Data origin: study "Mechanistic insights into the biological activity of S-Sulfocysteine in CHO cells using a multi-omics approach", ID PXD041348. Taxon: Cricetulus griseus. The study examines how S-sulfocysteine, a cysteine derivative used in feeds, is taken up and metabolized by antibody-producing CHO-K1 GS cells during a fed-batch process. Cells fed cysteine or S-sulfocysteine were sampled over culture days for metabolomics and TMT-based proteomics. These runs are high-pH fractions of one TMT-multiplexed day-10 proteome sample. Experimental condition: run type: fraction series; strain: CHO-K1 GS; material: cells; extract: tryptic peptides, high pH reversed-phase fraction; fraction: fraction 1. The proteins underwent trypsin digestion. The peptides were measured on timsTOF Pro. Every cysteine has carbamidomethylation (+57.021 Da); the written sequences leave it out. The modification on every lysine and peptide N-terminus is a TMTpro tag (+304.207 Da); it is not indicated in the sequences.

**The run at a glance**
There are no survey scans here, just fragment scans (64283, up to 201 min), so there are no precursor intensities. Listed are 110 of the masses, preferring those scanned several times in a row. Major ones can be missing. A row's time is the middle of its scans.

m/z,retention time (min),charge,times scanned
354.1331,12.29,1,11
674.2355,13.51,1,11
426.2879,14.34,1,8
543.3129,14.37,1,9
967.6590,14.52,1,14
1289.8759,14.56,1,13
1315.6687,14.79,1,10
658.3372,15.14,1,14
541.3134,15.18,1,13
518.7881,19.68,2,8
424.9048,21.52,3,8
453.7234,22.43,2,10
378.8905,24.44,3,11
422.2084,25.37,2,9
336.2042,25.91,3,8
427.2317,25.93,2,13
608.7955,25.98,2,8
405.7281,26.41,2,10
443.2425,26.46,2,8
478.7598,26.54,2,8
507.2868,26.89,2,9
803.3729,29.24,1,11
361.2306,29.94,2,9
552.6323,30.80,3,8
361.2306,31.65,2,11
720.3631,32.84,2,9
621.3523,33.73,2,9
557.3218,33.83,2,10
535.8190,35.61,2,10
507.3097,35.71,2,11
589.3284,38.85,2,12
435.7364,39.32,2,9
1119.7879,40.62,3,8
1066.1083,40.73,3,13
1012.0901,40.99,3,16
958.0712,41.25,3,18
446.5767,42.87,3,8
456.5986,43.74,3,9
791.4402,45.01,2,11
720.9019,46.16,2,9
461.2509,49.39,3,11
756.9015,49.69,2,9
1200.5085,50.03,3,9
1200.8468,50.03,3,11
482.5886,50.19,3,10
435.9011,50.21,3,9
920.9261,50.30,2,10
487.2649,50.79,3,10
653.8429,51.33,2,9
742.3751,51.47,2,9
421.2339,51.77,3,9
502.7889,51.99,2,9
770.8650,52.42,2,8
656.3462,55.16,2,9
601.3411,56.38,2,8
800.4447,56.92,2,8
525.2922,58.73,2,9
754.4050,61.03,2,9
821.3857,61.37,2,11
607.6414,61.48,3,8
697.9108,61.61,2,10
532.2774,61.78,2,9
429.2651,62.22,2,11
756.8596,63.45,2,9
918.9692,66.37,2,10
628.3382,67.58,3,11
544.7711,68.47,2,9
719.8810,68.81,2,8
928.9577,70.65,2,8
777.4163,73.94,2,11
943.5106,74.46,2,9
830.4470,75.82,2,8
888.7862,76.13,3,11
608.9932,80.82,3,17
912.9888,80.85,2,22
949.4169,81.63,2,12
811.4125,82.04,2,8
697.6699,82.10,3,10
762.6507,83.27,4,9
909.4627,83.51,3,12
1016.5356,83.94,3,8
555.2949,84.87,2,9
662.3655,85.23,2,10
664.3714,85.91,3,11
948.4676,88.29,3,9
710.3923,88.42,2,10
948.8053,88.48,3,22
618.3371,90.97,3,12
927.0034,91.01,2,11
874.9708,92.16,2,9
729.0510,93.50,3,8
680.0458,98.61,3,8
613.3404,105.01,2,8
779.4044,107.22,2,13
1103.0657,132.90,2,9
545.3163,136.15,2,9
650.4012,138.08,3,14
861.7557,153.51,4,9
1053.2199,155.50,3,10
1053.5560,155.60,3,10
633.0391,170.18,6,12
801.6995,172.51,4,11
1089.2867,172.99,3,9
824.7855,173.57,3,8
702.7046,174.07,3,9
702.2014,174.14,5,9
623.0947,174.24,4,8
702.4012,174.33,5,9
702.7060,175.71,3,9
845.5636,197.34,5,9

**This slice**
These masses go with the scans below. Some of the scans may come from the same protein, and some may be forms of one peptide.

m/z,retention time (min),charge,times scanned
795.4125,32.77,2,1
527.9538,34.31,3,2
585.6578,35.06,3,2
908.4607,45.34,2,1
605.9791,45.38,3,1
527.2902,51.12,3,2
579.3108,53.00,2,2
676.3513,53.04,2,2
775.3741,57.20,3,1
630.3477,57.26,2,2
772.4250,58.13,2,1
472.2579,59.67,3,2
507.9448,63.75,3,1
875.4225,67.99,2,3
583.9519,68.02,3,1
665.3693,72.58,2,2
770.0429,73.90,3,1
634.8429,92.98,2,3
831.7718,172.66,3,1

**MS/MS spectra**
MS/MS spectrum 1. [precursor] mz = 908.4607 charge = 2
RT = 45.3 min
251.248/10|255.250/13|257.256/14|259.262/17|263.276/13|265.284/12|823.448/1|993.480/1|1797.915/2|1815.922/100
Peptide: SAGSPSSDQDEK
Confidence in the match: 60%
Fragment annotation:
823.448: y4
993.480: b8
1815.922: parent

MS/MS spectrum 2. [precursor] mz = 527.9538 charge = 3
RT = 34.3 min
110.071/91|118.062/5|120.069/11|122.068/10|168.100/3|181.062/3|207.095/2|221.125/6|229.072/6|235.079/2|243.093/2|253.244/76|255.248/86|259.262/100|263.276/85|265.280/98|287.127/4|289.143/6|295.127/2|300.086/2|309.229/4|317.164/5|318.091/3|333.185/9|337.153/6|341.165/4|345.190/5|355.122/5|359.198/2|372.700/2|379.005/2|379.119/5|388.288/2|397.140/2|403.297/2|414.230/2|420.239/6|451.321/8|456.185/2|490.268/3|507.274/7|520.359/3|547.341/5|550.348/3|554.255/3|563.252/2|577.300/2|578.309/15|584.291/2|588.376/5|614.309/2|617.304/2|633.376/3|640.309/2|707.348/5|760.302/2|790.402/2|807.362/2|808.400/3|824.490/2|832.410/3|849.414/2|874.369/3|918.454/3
Peptide: DSAETEGHK
Confidence in the match: 90%
Fragment annotation:
110.071: Imm-H
420.239: b1
451.321: y1
507.274: b2
578.309: b3
588.376: y2
707.348: b4
790.402: b5-H2O
808.400: b5

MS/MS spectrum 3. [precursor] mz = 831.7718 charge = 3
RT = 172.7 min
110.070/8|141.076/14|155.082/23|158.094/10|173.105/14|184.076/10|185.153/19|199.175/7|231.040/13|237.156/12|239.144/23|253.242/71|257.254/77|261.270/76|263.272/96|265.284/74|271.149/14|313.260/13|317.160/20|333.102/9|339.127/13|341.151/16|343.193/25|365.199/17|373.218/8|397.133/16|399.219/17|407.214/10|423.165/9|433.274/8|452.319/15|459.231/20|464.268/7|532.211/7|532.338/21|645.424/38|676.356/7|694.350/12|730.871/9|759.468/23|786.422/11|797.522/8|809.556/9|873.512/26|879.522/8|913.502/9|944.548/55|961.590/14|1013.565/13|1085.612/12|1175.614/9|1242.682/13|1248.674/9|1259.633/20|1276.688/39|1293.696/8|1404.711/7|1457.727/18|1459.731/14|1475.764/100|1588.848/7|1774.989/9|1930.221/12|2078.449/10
Peptide: QVINNACATQAIVSVLLNCT
Confidence in the match: 99%
Fragment annotation:
433.274: b1
532.338: b2
645.424: b3
759.468: b4
873.512: b5
944.548: b6
1175.614: b8
1259.633: b9-NH3
1404.711: b10
1457.727: b11-H2O
1475.764: b11
1588.848: b12

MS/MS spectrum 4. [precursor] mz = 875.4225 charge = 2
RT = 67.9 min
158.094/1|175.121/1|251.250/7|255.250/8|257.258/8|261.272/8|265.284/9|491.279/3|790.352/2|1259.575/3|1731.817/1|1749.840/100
Peptide: ADPLSGDCQPETR
Confidence in the match: 90%
Fragment annotation:
158.094: y1-NH3
175.121: y1
491.279: b2
790.352: y6
1259.575: y11
1749.840: parent

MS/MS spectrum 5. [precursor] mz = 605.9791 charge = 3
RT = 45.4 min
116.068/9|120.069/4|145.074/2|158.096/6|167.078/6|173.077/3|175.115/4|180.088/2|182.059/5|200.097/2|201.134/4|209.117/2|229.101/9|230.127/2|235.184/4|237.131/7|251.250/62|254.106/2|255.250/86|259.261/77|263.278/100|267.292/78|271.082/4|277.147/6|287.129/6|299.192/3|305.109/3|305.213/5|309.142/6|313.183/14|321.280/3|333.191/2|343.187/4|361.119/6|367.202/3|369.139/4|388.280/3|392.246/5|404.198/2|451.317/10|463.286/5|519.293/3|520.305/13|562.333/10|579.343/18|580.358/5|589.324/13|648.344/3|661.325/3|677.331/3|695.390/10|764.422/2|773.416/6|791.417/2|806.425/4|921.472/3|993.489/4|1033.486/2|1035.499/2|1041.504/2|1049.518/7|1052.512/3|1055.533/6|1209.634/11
Peptide: SAGSPSSDQDEK
Confidence in the match: 90%
Fragment annotation:
305.213: tag ion
392.246: b1
451.317: y1
463.286: b2
520.305: b3
580.358: y2
589.324: b4-H2O
677.331: y10++
695.390: y3
773.416: b6-H2O
791.417: b6
806.425: y4-NH3
993.489: b8

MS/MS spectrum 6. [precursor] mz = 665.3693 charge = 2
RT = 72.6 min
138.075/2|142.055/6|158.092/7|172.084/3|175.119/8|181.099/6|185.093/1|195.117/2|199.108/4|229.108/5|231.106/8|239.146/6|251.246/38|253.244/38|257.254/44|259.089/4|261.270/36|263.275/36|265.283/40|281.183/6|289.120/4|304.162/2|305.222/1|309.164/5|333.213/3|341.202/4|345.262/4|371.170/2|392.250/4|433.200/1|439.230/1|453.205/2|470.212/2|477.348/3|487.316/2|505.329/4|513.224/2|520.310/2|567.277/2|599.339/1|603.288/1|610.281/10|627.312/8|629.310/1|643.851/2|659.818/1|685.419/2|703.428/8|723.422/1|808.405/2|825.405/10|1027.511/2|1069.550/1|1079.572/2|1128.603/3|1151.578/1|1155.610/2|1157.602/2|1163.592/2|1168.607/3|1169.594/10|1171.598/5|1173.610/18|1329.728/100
Peptide: SLPTPPEER
Confidence in the match: 90%
Fragment annotation:
158.092: y1-NH3
175.119: y1
304.162: y2
392.250: b1
433.200: y3
487.316: b2-H2O
505.329: b2
513.224: y4-NH3
610.281: y5-NH3
627.312: y5
685.419: b4-H2O
703.428: b4
825.405: y7
1155.610: b8
1329.728: parent

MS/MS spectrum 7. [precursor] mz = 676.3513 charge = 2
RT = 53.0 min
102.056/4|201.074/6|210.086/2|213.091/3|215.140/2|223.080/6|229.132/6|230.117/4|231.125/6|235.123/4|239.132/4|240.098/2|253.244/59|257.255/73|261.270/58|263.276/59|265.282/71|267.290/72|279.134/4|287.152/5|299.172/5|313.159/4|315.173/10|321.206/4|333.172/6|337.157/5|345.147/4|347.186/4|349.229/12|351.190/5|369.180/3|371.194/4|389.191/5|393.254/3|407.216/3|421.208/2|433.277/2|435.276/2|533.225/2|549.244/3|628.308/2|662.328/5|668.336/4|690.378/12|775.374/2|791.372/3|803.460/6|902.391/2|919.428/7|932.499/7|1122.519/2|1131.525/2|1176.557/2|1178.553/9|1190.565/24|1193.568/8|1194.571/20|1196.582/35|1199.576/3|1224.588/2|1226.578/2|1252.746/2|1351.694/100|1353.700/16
Peptide: QQEIEMNR
Confidence in the match: 90%
Fragment annotation:
102.056: Imm-E
433.277: b1
549.244: y4
662.328: y5
690.378: b3
791.372: y6
803.460: b4
919.428: y7
932.499: b5
1351.694: parent

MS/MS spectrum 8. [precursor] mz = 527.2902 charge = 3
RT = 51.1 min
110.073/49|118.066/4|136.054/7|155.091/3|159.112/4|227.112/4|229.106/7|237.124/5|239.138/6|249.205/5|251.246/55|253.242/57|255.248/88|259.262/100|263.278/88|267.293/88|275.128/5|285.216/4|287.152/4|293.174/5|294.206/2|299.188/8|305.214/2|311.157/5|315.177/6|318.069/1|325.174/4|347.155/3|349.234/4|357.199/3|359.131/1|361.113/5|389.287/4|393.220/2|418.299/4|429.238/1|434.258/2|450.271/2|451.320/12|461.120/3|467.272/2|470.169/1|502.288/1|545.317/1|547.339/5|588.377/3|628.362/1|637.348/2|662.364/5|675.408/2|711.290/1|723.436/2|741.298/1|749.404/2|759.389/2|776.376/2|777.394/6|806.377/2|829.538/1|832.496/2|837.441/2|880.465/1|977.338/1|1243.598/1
Peptide: LEDDQSHK
Confidence in the match: 90%
Fragment annotation:
110.073: Imm-H
305.214: tag ion
418.299: b1
451.320: y1
547.339: b2
588.377: y2
662.364: b3
675.408: y3
759.389: b4-H2O
777.394: b4

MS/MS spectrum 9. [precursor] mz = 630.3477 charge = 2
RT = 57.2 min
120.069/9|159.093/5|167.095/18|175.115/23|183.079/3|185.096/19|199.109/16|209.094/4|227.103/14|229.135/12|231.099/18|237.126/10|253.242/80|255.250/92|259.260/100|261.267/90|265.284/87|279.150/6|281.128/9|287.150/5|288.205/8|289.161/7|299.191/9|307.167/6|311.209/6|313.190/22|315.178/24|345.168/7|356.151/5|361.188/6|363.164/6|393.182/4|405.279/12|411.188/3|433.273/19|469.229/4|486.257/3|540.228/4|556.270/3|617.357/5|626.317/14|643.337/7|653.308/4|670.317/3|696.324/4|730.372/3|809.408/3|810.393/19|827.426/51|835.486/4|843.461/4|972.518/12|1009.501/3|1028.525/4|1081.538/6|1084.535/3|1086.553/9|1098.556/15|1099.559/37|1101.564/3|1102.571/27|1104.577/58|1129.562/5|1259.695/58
Peptide: QPSPEELR
Confidence in the match: 90%
Fragment annotation:
288.205: y2
405.279: a1
433.273: b1
617.357: b3
626.317: y5-NH3
643.337: y5
730.372: y6
809.408: y7-H2O
810.393: y7-NH3
827.426: y7
843.461: b5
1259.695: parent

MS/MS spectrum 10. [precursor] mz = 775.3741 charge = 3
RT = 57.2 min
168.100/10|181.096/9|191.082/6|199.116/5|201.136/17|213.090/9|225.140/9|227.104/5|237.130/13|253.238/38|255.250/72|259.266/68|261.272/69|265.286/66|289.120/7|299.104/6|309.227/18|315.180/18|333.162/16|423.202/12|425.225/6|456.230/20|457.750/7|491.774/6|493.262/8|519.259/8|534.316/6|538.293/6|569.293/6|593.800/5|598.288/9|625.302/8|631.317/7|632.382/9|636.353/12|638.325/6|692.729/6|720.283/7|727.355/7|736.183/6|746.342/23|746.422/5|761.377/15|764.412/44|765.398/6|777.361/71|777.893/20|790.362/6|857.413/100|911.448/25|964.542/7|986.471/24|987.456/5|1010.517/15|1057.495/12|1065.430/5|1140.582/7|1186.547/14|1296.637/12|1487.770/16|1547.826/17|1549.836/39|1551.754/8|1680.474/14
Peptide: ETTQM[Oxidation]VQEAEPESGSQPR
Confidence in the match: 99%
Fragment annotation:
631.317: y6
636.353: b3
764.412: b4
857.413: y8
911.448: b5
1010.517: b6
1057.495: y10
1186.547: y11

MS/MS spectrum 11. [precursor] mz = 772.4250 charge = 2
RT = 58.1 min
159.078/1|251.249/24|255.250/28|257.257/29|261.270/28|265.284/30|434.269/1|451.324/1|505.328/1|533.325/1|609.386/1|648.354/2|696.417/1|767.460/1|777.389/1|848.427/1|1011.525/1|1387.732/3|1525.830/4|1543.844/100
Peptide: EVDEASGTK
Confidence in the match: 90%
Fragment annotation:
451.324: y1
505.328: a2
533.325: b2
609.386: y3
648.354: b3
696.417: y4
767.460: y5
777.389: b4
848.427: b5
1011.525: y7
1543.844: parent

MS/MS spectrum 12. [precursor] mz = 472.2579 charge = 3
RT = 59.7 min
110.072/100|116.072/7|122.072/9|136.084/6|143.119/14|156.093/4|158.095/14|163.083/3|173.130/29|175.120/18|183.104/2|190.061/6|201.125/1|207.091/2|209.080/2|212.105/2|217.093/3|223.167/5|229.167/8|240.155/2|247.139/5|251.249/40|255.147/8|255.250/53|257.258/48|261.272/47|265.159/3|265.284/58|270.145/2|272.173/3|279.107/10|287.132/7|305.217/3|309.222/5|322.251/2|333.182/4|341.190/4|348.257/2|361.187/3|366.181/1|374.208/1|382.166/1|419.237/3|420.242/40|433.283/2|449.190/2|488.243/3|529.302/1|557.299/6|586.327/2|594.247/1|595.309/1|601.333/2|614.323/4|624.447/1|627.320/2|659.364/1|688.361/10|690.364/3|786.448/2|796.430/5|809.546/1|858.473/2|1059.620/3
Peptide: DHGISLSEPR
Confidence in the match: 99%
Fragment annotation:
110.072: Imm-H
158.095: y1-NH3
175.120: y1
255.147: y2-NH3
270.145: b2-H2O++
272.173: y2
305.217: tag ion
420.242: b1
488.243: y4
529.302: a2
557.299: b2
586.327: a3
601.333: y5
614.323: b3
688.361: y6
796.430: b5-H2O
858.473: y8

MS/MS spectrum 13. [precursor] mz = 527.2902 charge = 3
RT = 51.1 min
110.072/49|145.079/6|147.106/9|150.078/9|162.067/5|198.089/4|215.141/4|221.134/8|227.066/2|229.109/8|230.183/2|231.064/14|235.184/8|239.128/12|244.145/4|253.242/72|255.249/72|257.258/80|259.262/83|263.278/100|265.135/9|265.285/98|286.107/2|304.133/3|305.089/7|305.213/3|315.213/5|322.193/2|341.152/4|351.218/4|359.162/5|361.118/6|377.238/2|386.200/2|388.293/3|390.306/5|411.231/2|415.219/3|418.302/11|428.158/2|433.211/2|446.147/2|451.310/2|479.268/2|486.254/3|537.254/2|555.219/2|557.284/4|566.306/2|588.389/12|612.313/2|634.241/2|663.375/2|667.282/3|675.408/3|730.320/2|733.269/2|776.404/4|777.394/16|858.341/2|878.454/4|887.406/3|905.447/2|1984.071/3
The same precursor as scan 8 and at about the same time. Recurring here: scan 8's b1, b4, y2 and y3.
Peptide: LEDDQSHK
Confidence in the match: 90%
Fragment annotation:
110.072: Imm-H
305.213: tag ion
390.306: a1
418.302: b1
588.389: y2
675.408: y3
777.394: b4
905.447: b5

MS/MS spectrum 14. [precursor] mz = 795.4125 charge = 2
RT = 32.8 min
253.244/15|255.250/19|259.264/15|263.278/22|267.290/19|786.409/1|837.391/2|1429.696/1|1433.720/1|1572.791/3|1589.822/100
Peptide: NSSEDQSSK
Confidence in the match: 60%
Fragment annotation:
786.409: parent-H2O++
837.391: b5
1589.822: parent

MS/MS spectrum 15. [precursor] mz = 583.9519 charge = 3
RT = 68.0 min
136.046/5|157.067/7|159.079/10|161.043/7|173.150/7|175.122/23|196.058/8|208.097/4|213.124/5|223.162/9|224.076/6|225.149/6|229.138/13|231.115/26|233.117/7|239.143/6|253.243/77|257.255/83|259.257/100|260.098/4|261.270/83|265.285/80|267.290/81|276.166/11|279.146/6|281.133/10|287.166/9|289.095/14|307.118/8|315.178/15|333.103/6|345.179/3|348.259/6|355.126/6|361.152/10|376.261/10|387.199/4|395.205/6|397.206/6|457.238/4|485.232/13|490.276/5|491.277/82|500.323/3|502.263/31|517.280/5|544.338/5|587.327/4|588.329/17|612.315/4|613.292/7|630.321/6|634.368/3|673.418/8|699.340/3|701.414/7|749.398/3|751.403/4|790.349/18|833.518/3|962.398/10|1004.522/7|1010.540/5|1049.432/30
Peptide: ADPLSGDCQPETR
Confidence in the match: 99%
Fragment annotation:
276.166: y2
348.259: a1
387.199: y3-H2O
485.232: y4-NH3
491.277: b2
502.263: y4
588.329: b3
612.315: y5-H2O
613.292: y5-NH3
630.321: y5
673.418: a4
701.414: b4
790.349: y6
962.398: y8
1049.432: y9

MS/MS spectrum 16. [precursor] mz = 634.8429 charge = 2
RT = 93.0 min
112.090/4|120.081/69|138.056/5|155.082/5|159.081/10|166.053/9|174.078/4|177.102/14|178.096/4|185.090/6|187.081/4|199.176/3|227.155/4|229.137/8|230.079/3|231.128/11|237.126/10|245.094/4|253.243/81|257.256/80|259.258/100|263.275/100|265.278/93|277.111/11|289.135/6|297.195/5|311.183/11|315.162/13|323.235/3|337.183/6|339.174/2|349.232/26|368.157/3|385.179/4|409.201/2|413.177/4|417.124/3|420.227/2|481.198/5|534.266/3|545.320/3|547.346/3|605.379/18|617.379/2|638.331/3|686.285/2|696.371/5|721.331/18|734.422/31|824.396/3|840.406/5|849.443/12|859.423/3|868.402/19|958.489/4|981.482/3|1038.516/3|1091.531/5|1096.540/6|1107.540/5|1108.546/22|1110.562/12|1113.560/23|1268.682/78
Peptide: DDEGFIIR
Confidence in the match: 99%
Fragment annotation:
120.081: Imm-F
605.379: y5
721.331: b4
734.422: y6
840.406: a5
849.443: y7
868.402: b5
981.482: b6
1268.682: parent

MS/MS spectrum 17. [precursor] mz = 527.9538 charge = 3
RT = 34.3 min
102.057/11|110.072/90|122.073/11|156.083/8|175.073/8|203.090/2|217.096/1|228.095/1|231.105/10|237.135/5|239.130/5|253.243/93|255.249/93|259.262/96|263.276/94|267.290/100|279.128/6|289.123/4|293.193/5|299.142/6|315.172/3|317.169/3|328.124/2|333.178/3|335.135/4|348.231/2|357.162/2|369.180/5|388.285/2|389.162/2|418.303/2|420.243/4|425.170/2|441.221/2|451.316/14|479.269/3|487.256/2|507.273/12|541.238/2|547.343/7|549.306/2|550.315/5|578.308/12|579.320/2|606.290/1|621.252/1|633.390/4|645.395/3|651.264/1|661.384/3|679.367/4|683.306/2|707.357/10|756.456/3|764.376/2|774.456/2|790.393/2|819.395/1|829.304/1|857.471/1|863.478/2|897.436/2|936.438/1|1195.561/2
Same precursor as scan 2 and at about the same time. Shared peaks include scan 2's b1, b2, b3, b4 and y1.
Peptide: DSAETEGHK
Confidence in the match: 90%
Fragment annotation:
110.072: Imm-H
420.243: b1
451.316: y1
479.269: a2
507.273: b2
550.315: a3
578.308: b3
645.395: y3
707.357: b4
774.456: y4
790.393: b5-H2O
857.471: y5-H2O

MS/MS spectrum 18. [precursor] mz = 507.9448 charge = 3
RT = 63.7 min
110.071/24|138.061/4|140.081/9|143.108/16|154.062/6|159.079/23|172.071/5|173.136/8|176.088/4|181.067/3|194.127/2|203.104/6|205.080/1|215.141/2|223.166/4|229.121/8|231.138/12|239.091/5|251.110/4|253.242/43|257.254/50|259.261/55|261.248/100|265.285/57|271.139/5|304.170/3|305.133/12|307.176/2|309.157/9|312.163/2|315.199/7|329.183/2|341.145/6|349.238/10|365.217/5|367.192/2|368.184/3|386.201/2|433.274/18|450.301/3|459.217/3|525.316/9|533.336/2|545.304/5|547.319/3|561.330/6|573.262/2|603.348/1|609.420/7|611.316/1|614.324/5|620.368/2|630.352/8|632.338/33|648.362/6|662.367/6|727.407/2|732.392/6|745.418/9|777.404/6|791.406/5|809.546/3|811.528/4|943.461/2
Peptide: QQSEISAAVER
Confidence in the match: 99%
Fragment annotation:
229.121: y4-NH3++
386.201: y3-NH3
433.274: b1
533.336: a2
545.304: y5
561.330: b2
614.324: y6-H2O
620.368: a3
630.352: b3-H2O
632.338: y6
648.362: b3
727.407: y7-H2O
745.418: y7
777.404: b4

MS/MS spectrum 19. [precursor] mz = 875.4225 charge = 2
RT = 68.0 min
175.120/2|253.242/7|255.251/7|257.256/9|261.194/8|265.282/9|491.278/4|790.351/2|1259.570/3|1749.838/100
Same precursor as scan 4 and at about the same time. Shared peaks include scan 4's b2, y1, y6 and y11.
Peptide: ADPLSGDCQPETR
Confidence in the match: 90%
Fragment annotation:
175.120: y1
491.278: b2
790.351: y6
1259.570: y11
1749.838: parent

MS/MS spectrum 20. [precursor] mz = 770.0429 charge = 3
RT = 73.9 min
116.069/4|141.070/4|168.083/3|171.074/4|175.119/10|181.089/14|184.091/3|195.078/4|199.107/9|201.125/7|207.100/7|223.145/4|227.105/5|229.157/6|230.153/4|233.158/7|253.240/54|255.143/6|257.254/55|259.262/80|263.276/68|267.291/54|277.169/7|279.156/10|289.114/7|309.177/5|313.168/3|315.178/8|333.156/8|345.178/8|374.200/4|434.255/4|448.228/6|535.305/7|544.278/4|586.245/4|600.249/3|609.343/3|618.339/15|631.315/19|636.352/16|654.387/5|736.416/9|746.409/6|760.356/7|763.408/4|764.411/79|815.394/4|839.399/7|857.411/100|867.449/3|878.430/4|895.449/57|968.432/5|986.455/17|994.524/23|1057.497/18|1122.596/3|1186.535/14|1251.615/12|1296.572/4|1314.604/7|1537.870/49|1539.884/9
Relative to scan 10, this peptide measures about 15.99 Da lighter. The peaks in common include that scan's b3, b4, y6, y8, y10 and y11. Moved by the same mass: scan 10's b5 to 895.449, b6 to 994.524.
Peptide: ETTQMVQEAEPESGSQPR
Confidence in the match: 99%
Fragment annotation:
175.119: y1
199.107: int(EP-CO)
227.105: int(EP)
255.143: y2-NH3
434.255: b1
535.305: b2
544.278: y5
586.245: int(PESGSQ)
618.339: b3-H2O
631.315: y6
636.352: b3
736.416: a4
746.409: b4-H2O
760.356: y7
764.411: b4
839.399: y8-H2O
857.411: y8
878.430: b5-NH3
895.449: b5
968.432: y9-H2O
986.455: y9
994.524: b6
1057.497: y10
1122.596: b7
1186.535: y11
1251.615: b8
1296.572: y12-H2O
1314.604: y12

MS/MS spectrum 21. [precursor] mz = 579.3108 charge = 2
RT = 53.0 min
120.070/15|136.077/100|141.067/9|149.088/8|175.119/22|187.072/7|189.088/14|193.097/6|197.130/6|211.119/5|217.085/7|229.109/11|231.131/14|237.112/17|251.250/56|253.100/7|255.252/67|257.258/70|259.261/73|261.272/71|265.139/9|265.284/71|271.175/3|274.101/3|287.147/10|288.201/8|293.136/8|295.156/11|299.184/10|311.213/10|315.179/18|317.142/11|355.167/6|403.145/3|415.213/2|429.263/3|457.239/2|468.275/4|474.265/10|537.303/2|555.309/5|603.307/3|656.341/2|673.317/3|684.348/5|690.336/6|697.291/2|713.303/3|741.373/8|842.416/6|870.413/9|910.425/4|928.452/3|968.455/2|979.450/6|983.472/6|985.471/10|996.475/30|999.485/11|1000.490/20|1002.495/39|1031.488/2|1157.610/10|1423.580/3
Peptide: YSEGEIR
Confidence in the match: 99%
Fragment annotation:
136.077: Imm-Y
175.119: y1
271.175: y2-NH3
288.201: y2
457.239: y4-NH3
468.275: b1
474.265: y4
537.303: b2-H2O
555.309: b2
603.307: y5
673.317: y6-NH3
684.348: b3
690.336: y6
741.373: b4
842.416: a5
870.413: b5
1157.610: parent

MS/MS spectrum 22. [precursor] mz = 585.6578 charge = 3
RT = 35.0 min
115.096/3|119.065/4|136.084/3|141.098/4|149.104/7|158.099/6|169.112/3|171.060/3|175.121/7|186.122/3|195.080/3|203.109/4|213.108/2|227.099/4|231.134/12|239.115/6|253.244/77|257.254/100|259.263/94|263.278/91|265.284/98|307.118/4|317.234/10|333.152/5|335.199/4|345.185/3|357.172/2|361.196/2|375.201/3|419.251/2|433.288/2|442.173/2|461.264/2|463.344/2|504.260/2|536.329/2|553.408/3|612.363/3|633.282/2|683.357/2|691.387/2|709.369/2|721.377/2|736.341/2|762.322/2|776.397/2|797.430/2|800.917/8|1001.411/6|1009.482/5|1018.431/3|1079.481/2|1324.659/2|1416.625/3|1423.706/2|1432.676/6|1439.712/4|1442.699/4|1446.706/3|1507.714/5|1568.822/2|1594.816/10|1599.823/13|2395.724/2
Peptide: KQQEEEAER
Confidence in the match: 90%
Fragment annotation:
175.121: y1
375.201: y3
433.288: b2++
633.282: y5
762.322: y6
1001.411: y8-NH3
1018.431: y8

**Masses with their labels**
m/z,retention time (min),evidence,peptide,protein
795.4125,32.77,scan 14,NSSEDQSSK (uncertain),"Prrc2c, if the peptide is right"
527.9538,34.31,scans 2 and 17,DSAETEGHK,Prrc2c
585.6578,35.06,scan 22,KQQEEEAER,Myo6
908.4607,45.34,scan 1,SAGSPSSDQDEK (uncertain),"Prrc2c, if the peptide is right"
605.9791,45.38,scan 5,SAGSPSSDQDEK,Prrc2c
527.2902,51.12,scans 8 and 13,LEDDQSHK,Hgsnat
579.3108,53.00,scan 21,YSEGEIR,Uchl5
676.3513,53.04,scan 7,QQEIEMNR,Myo6
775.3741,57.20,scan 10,ETTQM[Oxidation]VQEAEPESGSQPR,Prrc2c
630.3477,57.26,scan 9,QPSPEELR,Prrc2c
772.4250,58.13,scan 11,EVDEASGTK,Prrc2c
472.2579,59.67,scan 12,DHGISLSEPR,Prrc2c
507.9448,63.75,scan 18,QQSEISAAVER,Prrc2c
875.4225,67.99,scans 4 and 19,ADPLSGDCQPETR,Hgsnat
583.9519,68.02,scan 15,ADPLSGDCQPETR,Hgsnat
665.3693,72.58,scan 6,SLPTPPEER,Prrc2c
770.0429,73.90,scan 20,ETTQMVQEAEPESGSQPR,Prrc2c
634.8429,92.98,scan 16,DDEGFIIR,Myo6
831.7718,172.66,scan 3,QVINNACATQAIVSVLLNCT,Uchl5

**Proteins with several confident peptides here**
- Scans 2, 5, 6, 9, 10, 11, 12, 17, 18 and 20: 8 peptides of Protein PRRC2C isoform X2 (Prrc2c, A0A9J7JSD1). These scans cover residues 186-197, 367-375, 452-462, 499-506, 626-643, 783-792, 852-860 and 890-898 of its 2870 residues. Scans 1 and 14 may belong here too.
- Scans 3 and 21: 2 peptides of Ubiquitin carboxyl-terminal hydrolase (Uchl5, A0A9J7JQX5). These scans cover residues 82-101 and 211-217 of its 328 residues.
- Scans 4, 8, 13, 15 and 19: 2 peptides of Heparan-alpha-glucosaminide N-acetyltransferase isoform X2 (Hgsnat, A0A9J7F798). These scans cover residues 243-255 and 623-630 of its 659 residues.
- Scans 7, 16 and 22: 3 peptides of Unconventional myosin-VI (Myo6, A0A8C2N4A8). These scans cover residues 573-580, 917-925 and 1140-1147 of its 1266 residues.